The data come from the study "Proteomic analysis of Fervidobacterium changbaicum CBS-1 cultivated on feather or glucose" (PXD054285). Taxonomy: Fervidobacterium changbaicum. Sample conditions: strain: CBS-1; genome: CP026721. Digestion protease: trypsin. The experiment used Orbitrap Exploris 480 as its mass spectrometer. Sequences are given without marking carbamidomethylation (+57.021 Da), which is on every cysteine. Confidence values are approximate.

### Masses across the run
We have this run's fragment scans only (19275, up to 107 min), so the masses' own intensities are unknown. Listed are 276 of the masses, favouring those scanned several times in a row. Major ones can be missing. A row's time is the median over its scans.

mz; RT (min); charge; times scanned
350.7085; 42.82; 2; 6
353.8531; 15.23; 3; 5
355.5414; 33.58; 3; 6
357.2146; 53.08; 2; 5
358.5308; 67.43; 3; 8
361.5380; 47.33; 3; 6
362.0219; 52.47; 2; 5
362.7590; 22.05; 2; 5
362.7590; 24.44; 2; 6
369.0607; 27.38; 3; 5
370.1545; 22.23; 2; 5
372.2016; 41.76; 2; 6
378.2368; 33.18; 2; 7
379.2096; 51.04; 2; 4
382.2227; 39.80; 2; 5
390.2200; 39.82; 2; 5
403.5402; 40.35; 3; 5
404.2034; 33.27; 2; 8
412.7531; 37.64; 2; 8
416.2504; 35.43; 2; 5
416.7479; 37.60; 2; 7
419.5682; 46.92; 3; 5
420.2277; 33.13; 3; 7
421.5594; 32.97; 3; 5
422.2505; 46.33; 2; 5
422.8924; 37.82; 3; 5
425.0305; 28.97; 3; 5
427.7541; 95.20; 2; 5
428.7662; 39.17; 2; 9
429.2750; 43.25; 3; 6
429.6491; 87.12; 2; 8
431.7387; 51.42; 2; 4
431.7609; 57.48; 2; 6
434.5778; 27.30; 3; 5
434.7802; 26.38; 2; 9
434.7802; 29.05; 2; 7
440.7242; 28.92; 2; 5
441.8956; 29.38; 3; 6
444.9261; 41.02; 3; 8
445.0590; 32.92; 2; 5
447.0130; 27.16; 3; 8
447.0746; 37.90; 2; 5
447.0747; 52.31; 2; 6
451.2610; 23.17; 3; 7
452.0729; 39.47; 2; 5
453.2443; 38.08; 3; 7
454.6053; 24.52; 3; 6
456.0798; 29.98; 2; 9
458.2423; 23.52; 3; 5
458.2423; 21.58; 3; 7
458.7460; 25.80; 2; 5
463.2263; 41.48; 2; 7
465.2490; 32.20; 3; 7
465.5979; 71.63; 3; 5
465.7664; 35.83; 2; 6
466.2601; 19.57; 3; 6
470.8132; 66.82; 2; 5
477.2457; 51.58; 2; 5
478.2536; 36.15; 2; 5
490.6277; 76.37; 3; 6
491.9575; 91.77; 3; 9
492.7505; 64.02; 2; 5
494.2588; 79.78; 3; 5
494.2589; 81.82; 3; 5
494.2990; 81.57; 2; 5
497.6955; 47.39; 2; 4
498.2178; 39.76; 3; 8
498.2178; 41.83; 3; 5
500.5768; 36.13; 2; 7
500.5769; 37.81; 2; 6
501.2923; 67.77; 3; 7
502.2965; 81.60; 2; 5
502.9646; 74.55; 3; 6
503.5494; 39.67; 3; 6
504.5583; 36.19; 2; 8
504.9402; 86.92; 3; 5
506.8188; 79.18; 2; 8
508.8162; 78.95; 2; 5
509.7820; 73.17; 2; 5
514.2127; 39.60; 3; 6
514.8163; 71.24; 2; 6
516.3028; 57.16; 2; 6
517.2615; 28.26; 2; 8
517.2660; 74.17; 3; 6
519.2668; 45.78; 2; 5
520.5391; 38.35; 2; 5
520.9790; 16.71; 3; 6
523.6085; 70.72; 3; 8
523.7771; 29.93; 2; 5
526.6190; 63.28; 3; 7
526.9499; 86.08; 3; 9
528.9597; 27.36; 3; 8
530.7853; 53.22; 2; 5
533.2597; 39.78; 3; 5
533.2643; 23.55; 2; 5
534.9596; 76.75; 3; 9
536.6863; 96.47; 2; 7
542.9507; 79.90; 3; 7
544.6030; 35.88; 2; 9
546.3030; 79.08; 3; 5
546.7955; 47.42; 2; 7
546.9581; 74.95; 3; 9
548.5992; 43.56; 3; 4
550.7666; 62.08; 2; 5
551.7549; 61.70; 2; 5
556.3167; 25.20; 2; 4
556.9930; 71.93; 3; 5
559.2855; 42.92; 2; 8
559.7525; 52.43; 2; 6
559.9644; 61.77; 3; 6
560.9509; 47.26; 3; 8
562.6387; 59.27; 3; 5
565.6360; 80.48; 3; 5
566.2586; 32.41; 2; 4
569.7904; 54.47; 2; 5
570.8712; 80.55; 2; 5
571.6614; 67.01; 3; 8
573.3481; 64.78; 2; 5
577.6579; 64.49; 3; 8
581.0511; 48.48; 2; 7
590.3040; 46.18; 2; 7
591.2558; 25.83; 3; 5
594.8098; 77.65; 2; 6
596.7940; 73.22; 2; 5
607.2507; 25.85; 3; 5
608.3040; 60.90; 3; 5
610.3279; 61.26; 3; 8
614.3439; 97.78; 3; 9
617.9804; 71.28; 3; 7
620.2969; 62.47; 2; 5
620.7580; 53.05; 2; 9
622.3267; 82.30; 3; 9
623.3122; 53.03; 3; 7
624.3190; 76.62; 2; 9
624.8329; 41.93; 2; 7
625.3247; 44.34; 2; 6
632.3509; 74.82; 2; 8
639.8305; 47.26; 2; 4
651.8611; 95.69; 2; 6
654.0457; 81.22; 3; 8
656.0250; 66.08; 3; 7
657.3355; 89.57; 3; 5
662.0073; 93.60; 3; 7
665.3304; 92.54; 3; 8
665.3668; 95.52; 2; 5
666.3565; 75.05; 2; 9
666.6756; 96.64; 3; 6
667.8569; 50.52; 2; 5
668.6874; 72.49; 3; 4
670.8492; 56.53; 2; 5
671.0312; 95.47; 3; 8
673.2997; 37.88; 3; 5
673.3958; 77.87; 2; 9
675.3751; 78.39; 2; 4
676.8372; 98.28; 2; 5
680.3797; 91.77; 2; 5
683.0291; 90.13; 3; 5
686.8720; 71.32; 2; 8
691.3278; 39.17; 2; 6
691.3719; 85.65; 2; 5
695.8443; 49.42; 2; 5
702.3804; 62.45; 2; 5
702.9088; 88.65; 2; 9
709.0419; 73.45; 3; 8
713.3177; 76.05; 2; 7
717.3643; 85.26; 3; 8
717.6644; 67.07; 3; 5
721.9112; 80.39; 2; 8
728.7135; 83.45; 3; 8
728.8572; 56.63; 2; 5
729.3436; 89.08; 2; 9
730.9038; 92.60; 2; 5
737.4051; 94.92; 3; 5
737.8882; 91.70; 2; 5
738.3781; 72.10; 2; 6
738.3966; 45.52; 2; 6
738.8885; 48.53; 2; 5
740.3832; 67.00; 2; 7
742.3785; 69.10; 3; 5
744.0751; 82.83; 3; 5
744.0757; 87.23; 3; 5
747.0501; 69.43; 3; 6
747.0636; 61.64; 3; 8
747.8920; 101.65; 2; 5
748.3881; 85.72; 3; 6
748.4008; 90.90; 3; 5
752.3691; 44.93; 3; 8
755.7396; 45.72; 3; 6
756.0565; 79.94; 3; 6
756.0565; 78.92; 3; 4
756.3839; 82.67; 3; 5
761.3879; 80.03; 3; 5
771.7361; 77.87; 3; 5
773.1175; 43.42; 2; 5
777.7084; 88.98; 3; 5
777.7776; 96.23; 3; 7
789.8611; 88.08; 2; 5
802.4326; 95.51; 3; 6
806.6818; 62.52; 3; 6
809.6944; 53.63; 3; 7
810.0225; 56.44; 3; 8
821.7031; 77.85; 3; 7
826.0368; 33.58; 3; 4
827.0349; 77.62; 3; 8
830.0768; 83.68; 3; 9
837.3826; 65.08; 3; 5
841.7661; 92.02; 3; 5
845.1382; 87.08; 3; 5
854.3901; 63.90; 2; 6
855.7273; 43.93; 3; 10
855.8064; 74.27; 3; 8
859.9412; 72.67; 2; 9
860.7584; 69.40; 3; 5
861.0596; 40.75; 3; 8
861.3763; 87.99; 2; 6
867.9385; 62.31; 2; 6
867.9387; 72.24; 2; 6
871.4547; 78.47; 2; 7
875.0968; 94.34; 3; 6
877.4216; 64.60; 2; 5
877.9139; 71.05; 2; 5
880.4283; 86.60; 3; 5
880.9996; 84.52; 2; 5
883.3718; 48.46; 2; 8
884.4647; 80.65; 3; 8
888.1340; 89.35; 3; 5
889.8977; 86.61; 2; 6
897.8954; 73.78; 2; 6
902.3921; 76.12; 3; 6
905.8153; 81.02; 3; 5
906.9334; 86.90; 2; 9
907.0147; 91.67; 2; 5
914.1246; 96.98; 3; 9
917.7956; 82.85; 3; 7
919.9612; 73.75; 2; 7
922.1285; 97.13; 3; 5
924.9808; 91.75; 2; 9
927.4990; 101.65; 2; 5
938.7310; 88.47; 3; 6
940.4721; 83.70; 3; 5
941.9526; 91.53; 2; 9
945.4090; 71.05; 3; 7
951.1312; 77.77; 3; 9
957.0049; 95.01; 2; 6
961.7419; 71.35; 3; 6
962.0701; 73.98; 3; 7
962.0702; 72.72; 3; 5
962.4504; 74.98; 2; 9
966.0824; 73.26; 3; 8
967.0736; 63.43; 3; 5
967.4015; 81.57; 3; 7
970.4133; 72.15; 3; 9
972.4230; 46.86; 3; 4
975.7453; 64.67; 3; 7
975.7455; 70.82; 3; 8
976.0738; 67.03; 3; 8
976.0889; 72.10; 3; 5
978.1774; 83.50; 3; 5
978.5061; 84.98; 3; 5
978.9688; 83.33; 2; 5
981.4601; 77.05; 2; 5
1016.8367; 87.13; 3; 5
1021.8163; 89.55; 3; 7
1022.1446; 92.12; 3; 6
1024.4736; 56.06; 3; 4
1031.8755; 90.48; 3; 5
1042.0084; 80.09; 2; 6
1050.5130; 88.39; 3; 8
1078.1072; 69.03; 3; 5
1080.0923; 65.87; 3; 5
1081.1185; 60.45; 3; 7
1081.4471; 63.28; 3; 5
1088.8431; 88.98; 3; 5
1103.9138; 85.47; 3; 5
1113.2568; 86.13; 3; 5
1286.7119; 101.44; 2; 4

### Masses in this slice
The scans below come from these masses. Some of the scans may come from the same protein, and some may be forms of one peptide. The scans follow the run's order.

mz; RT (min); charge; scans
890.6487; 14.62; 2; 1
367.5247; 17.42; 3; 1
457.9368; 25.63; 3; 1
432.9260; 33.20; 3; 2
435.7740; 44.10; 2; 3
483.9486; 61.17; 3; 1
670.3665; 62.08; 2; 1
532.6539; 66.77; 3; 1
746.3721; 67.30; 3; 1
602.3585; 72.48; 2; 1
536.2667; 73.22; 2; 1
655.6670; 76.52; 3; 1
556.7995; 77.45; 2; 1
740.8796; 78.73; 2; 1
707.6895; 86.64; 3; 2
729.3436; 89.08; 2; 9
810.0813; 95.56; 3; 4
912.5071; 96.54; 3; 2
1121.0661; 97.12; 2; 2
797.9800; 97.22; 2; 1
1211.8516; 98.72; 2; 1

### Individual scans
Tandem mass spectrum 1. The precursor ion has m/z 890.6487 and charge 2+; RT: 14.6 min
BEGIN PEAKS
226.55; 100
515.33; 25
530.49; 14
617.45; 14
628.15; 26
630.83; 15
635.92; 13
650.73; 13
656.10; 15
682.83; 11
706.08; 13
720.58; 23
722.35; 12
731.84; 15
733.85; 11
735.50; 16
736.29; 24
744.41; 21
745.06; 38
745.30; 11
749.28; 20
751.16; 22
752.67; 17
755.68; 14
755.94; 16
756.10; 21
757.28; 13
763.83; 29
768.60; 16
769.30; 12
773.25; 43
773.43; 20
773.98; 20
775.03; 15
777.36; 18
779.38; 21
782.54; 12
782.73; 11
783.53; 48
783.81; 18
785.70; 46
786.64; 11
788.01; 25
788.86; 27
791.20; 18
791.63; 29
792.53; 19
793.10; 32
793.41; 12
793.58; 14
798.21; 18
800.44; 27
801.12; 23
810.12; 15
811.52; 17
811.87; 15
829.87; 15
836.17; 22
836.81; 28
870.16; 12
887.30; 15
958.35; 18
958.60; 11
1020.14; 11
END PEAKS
Labelled peaks: none
Call: unidentified

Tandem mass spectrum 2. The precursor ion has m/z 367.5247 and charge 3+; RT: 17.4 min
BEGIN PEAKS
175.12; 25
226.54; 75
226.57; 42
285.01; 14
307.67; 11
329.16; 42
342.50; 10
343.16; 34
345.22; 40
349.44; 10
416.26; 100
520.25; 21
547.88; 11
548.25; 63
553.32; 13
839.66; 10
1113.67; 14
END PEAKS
Labelled peaks:
ion	m/z
y1 +R	175.12
y3 +GI	345.22
y4 +A	416.26
y5 +H	553.32
b4	548.25
b5^2 +H	343.16
a4	520.25
Call: DRFEHAGIR, probability 99%

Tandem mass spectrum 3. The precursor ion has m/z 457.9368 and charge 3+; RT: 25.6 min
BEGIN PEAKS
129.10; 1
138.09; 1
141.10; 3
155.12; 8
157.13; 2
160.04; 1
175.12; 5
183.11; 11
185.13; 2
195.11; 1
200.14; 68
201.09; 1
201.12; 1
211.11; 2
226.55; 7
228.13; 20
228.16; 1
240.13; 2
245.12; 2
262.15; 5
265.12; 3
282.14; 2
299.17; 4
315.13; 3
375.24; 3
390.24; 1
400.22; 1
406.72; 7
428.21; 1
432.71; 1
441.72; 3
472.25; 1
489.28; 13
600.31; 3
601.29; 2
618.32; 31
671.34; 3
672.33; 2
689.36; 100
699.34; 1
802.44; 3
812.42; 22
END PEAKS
Labelled peaks:
ion	m/z
y4	390.24
b2 +KA	200.14
y1-H2O	129.10
b2-NH3	183.11
Call: KAREEALALVGSK, probability 60%; another sequence or form, probability 40%
Likely interfering peptide: NLAENISR (2+), giving y1 175.12, b2 228.13, y2 262.15, b3 299.17, y3 375.24, b4 428.21, y4 489.28, y5 618.32, y6 689.36, y7 802.44

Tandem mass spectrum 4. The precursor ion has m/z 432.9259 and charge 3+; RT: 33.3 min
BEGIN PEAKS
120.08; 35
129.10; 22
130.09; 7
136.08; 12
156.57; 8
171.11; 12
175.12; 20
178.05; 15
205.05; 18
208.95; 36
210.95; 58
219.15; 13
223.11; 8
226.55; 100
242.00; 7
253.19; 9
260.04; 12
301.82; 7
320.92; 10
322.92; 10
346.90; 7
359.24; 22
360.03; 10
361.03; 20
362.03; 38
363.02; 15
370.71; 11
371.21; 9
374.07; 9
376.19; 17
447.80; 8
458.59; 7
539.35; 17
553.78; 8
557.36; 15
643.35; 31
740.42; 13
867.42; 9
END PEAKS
Labelled peaks: none
Call: unknown

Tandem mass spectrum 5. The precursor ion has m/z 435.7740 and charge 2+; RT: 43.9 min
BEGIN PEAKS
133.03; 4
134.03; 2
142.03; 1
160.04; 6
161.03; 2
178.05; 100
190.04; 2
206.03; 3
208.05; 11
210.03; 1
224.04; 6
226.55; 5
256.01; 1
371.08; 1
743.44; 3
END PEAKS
Labelled peaks: none
Call: KEKLPAGK, probability 35%; another sequence or form, probability 65%
Source protein: DUF3780 domain-containing protein (CBS1_02835, A0ABX5QV42), if the peptide is right

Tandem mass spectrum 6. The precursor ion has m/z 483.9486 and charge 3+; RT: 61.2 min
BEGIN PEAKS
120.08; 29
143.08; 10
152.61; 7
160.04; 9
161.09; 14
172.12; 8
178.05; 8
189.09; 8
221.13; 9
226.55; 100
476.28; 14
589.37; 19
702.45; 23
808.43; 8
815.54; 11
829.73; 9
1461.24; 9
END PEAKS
Labelled peaks:
ion	m/z
y5	476.28
y6 +I	589.37
y7 +I	702.45
y8 +I	815.54
b2 +ST	189.09
a2	161.09
imm F	120.08
Call: STFAEVIIIGGSKK, probability 90%

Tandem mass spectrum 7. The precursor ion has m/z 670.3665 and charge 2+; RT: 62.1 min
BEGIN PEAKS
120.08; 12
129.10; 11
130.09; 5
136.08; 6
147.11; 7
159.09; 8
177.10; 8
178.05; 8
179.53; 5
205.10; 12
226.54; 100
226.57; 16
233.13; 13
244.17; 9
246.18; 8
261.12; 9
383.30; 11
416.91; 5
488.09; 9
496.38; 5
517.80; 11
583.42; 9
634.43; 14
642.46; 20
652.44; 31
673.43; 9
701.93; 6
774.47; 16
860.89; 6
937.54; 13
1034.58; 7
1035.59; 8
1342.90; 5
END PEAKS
Labelled peaks:
ion	m/z
y1 +K	147.11
y2 +V	246.18
y7	673.43
y8 +T	774.47
y9 +Y	937.54
y10 +P	1034.58
y10^2	517.80
b2 +FG	205.10
y1-H2O	129.10
y1-NH3	130.09
a2	177.10
imm F	120.08
imm Y	136.08
y10 M+1	1035.59
Call: FGTPYTGASLVVK, probability 99%

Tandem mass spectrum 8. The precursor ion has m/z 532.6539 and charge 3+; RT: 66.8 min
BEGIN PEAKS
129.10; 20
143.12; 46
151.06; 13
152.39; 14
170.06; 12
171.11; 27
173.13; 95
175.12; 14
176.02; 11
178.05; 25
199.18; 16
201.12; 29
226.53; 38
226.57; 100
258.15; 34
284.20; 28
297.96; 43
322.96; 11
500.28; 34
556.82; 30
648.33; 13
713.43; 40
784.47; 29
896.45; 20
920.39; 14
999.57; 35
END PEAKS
Labelled peaks: none
Call: unknown

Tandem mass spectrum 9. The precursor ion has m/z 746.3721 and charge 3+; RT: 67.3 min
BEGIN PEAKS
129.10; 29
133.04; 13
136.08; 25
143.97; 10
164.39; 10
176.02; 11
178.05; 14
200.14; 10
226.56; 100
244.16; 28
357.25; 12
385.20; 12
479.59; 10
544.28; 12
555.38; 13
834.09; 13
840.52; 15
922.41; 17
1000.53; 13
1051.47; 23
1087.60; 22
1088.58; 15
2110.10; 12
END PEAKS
Labelled peaks:
ion	m/z
y2 +PK	244.16
y3 +L	357.25
y5 +VV	555.38
y8 +GDI	840.52
y10 +SC	1087.60
y10^2	544.28
b8	922.41
b9 +E	1051.47
y1-H2O	129.10
imm C(cam)	133.04
imm Y	136.08
Call: GKDTYEVEEVSCGDIVVLPK, probability 90%

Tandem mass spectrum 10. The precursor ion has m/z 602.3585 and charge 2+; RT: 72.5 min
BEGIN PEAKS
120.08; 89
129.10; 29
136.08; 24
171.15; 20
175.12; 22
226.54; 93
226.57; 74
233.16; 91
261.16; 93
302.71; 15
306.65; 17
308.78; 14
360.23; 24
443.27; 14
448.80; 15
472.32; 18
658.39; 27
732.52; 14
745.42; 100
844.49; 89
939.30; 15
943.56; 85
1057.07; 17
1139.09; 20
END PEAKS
Labelled peaks:
ion	m/z
y1 +R	175.12
y4 +AII	472.32
y6 +GE	658.39
y7 +S	745.42
y8 +V	844.49
y9 +V	943.56
b2 +FL	261.16
b3 +V	360.23
a2	233.16
imm F	120.08
Call: FLVVSGEAIIR, probability 99%

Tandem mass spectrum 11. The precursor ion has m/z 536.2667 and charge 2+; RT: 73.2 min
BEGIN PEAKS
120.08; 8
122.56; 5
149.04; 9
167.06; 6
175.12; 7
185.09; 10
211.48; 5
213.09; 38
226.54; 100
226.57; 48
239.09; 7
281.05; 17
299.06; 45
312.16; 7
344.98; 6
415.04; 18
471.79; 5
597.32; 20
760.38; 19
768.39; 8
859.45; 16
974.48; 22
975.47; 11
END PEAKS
Labelled peaks:
ion	m/z
y1 +R	175.12
y5	597.32
y6 +Y	760.38
y7 +V	859.45
y8 +D	974.48
b2 +PD	213.09
b3 +V	312.16
a2	185.09
imm F	120.08
Call: PDVYGFAFR, probability 99%

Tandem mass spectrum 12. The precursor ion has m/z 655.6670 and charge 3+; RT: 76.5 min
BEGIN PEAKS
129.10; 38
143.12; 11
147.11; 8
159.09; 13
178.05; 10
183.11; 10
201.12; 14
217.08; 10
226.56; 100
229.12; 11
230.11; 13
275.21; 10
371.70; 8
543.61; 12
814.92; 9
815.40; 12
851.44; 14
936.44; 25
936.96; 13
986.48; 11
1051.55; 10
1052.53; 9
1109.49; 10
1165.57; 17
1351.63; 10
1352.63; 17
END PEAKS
Labelled peaks:
ion	m/z
y1 +K	147.11
y2 +K	275.21
y6	851.44
y9 +DAQ	1165.57
y10 +W	1351.63
b9	986.48
y1-H2O	129.10
a2	143.12
imm W	159.09
Call: LGITTQWDAQWFNEKK, probability 90%

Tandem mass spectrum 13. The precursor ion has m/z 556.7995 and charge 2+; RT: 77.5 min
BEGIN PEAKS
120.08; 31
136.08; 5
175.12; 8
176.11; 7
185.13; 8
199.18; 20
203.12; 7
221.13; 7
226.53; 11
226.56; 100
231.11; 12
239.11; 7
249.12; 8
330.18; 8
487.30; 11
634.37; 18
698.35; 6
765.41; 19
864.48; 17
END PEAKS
Labelled peaks:
ion	m/z
y1 +R	175.12
y5	487.30
y6 +F	634.37
y7 +M	765.41
y8 +V	864.48
b2 +FT	249.12
b2-H2O	231.11
b3-H2O	330.18
a2	221.13
internal AI	185.13
imm F	120.08
Call: FTVMFGAIAR, probability 99%

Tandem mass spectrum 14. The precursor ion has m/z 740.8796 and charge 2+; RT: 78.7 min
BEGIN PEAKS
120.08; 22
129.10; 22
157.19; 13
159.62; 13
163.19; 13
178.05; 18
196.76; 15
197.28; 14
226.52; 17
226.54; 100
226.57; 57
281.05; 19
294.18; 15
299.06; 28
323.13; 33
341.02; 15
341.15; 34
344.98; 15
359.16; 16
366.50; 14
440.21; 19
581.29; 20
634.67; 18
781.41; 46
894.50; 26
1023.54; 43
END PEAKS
Labelled peaks:
ion	m/z
y2 +FK	294.18
y5 +TDA	581.29
y7 +SL	781.41
y8 +I	894.50
y9 +E	1023.54
b3 +ETQ	359.16
y1-H2O	129.10
b3-H2O	341.15
b4-H2O	440.21
imm F	120.08
Call: ETQVEISLTDAFK, probability 99%
Source protein: Phosphate propanoyltransferase (CBS1_05515, A0ABX5QRX8)

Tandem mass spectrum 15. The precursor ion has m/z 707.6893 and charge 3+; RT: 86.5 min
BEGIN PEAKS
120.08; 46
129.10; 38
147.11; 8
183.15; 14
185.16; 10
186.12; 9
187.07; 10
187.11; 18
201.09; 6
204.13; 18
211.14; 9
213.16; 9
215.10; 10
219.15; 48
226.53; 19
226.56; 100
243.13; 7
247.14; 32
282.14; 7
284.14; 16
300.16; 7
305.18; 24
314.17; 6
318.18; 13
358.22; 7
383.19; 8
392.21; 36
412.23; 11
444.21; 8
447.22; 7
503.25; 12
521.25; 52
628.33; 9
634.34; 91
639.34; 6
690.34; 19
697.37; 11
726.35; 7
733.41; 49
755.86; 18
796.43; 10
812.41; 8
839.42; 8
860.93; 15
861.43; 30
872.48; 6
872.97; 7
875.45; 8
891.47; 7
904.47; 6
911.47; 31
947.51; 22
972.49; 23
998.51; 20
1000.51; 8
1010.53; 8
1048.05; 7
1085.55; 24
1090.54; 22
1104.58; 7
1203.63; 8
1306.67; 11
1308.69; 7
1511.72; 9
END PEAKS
Labelled peaks:
ion	m/z
y1 +K	147.11
y5	690.34
y7 +TL	904.47
y9 +GE	1090.54
y10 +I	1203.63
y12^2 +FC	755.86
y13^2 +I	812.41
y14^2 +P	860.93
y15^2 +T	911.47
b2 +EG	187.07
b3 +L	300.16
y1-H2O	129.10
b3-H2O	282.14
b4-H2O	383.19
imm F	120.08
y14^2 M+1	861.43
Call: EGLTPIFCIGETLEEREK, probability 99%

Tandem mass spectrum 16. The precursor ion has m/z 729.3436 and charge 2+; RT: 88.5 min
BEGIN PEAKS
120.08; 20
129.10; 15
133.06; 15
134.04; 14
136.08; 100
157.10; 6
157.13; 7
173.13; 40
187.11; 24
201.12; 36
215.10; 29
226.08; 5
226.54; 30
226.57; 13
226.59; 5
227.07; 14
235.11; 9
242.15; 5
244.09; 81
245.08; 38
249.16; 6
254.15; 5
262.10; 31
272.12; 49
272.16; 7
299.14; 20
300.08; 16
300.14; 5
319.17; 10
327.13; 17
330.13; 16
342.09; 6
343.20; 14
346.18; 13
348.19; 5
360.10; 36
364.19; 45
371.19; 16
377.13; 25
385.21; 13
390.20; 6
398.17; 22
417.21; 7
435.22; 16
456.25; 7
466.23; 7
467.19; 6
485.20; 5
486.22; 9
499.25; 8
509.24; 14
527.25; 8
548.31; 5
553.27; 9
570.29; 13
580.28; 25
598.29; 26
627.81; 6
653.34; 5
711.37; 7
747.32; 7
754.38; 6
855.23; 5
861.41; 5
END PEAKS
Labelled peaks:
ion	m/z
y1 +D	134.04
y2 +Q	262.10
y3 +D	377.13
y7	747.32
b2 +SL	201.12
b3 +Y	364.19
b4 +Y	527.25
b5 +A	598.29
b6 +I	711.37
y2-H2O	244.09
y2-NH3	245.08
y3-NH3	360.10
b3-H2O	346.18
b4-H2O	509.24
b5-H2O	580.28
a2	173.13
a4	499.25
a5	570.29
internal GV-CO	129.10
internal GV	157.10
internal VD-CO	187.11
internal VD	215.10
internal YA	235.11
internal AIG	242.15
internal GVD	272.12
internal YY-CO	299.14
internal YY	327.13
internal DVD	330.13
internal YAI	348.19
internal GVDV	371.19
internal IGVD	385.21
internal YYA	398.17
imm Y	136.08
Call: SLYYAIGVDVDQD, probability 99%

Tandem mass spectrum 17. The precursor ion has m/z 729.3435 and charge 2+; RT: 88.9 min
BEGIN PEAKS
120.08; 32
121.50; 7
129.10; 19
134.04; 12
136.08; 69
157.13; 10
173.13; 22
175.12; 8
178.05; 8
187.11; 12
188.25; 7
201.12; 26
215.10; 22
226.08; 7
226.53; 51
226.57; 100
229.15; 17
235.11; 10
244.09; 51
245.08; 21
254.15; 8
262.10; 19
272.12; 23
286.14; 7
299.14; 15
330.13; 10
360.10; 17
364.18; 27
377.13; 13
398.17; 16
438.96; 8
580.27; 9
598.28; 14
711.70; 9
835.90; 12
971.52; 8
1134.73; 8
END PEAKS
The same precursor as scan 16 and at about the same time. The peaks in common include scan 16's b2, b3, b5, y1, y2 and y3.
Labelled peaks:
ion	m/z
y1 +D	134.04
y2 +Q	262.10
y3 +D	377.13
b2 +SL	201.12
b3 +Y	364.18
b5 +YA	598.28
y2-H2O	244.09
y2-NH3	245.08
y3-NH3	360.10
a2	173.13
internal VD-CO	187.11
internal VD	215.10
internal YA	235.11
internal GVD	272.12
internal YYA	398.17
imm Y	136.08
Call: SLYYAIGVDVDQD, probability 99%

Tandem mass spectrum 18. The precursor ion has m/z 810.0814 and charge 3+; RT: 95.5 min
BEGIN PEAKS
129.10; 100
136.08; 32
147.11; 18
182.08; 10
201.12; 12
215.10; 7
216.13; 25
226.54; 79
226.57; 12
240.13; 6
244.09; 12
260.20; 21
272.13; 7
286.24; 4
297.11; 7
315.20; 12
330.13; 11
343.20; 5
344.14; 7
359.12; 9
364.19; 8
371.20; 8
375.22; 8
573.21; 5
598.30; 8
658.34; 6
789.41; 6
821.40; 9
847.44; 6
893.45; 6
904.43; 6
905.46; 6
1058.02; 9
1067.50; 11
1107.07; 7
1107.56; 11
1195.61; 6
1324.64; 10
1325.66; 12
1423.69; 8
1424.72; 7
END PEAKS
Labelled peaks:
ion	m/z
y1 +K	147.11
y2 +L	260.20
y3 +D	375.22
y6 +WDI	789.41
y7 +D	904.43
y8 +Y	1067.50
y9 +K	1195.61
y9^2	598.30
y10 +E	1324.64
y11 +V	1423.69
y18^2	1107.07
b2 +SK	216.13
b3 +V	315.20
b6 +DDI	658.34
b7 +Y	821.40
y1-H2O	129.10
internal VDD	330.13
internal DDI	344.14
imm Y	136.08
y18^2 M+1	1107.56
Call: SKVDDIYAIVEKYDWDIDLK, probability 99%

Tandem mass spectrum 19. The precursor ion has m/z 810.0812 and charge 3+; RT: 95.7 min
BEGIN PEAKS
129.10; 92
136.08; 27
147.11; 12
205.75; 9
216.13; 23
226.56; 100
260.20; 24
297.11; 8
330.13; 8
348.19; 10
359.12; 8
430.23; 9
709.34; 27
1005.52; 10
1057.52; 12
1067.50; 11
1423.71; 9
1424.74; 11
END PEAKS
Same precursor as scan 18 and at about the same time. Shared peaks include that scan's b2, y1, y2, y8 and y11.
Labelled peaks:
ion	m/z
y1 +K	147.11
y2 +L	260.20
y8	1067.50
y11 +VEK	1423.71
y17^2	1057.52
b2 +SK	216.13
b4 +VD	430.23
b9	1005.52
y1-H2O	129.10
internal IYA	348.19
imm Y	136.08
Call: SKVDDIYAIVEKYDWDIDLK, probability 90%

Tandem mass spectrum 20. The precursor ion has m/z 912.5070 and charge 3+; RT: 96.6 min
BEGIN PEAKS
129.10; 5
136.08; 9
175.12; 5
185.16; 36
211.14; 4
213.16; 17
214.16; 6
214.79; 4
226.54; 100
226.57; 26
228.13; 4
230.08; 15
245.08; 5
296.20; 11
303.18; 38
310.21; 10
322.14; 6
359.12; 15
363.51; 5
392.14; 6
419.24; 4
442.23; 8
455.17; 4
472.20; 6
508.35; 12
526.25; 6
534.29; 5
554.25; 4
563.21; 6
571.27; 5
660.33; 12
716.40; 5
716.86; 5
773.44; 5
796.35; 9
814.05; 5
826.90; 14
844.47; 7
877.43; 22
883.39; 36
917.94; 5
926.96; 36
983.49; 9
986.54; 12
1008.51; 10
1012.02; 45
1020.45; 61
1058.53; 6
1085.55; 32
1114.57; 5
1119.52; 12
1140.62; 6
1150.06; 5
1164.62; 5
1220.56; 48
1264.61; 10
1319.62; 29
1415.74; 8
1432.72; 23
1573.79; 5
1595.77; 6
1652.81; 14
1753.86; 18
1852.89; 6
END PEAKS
Labelled peaks:
ion	m/z
y1 +R	175.12
y5	660.33
y6 +I	773.44
y7 +A	844.47
y9 +AA	986.54
y20^2	1008.51
y22^2 +LV	1114.57
b2 +IP	211.14
b3 +V	310.21
b5 +VV	508.35
Call: IPVVVLVNNGSASASEIVAAAIKENNR, probability 90%

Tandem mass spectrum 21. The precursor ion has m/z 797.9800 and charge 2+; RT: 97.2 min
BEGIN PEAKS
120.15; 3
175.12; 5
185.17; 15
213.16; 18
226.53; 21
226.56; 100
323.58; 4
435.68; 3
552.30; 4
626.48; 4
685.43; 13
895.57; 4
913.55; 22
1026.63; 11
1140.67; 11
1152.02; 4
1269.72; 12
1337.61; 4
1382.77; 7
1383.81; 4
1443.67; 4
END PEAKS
Labelled peaks:
ion	m/z
y1 +R	175.12
y7	685.43
y9 +DI	913.55
y10 +I	1026.63
y11 +N	1140.67
y12 +E	1269.72
y13 +I	1382.77
b2 +VL	213.16
b5-NH3	552.30
a2	185.17
Call: VLIENIDIGGVALLR, probability 99%

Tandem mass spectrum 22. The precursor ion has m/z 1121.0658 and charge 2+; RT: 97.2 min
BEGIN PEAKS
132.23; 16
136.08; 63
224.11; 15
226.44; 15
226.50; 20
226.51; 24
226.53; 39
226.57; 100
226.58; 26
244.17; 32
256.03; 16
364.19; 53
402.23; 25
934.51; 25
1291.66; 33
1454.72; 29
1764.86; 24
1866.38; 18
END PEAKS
Labelled peaks:
ion	m/z
y2 +PK	244.17
y4 +SA	402.23
y10	934.51
y14	1291.66
y17 +FYY	1764.86
b3 +SLY	364.19
imm Y	136.08
Call: SLYIFYYNATAFSAAGVSAPK, probability 90%

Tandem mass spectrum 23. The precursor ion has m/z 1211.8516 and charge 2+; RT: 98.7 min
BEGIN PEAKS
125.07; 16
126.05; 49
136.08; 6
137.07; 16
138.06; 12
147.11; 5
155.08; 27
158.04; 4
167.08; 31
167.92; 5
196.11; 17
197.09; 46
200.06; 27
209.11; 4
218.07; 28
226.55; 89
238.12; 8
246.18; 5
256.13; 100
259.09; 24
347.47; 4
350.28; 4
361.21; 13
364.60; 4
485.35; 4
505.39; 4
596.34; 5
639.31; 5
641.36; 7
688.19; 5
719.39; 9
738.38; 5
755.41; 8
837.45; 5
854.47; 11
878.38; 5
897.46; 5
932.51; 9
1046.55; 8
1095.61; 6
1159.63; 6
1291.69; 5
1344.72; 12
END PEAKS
Labelled peaks: none
Call: no reliable match

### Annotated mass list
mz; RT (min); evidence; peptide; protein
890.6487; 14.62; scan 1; unassigned; -
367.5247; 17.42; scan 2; DRFEHAGIR; -
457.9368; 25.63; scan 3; KAREEALALVGSK (uncertain); -
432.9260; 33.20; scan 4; unassigned; -
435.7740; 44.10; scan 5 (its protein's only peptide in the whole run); KEKLPAGK (only a guess); DUF3780 domain-containing protein (A0ABX5QV42), if the peptide is right (rests on one peptide)
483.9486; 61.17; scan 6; STFAEVIIIGGSKK; -
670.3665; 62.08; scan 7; FGTPYTGASLVVK; -
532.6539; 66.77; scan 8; unassigned; -
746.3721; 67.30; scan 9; GKDTYEVEEVSCGDIVVLPK; -
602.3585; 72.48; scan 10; FLVVSGEAIIR; -
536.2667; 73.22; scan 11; PDVYGFAFR; -
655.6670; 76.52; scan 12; LGITTQWDAQWFNEKK; -
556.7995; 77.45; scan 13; FTVMFGAIAR; -
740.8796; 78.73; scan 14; ETQVEISLTDAFK; Phosphate propanoyltransferase (A0ABX5QRX8)
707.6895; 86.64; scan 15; EGLTPIFCIGETLEEREK; -
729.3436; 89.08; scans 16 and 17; SLYYAIGVDVDQD; -
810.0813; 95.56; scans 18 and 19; SKVDDIYAIVEKYDWDIDLK; -
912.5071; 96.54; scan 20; IPVVVLVNNGSASASEIVAAAIKENNR; -
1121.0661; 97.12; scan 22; SLYIFYYNATAFSAAGVSAPK; -
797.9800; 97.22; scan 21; VLIENIDIGGVALLR; -
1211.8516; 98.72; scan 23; unassigned; -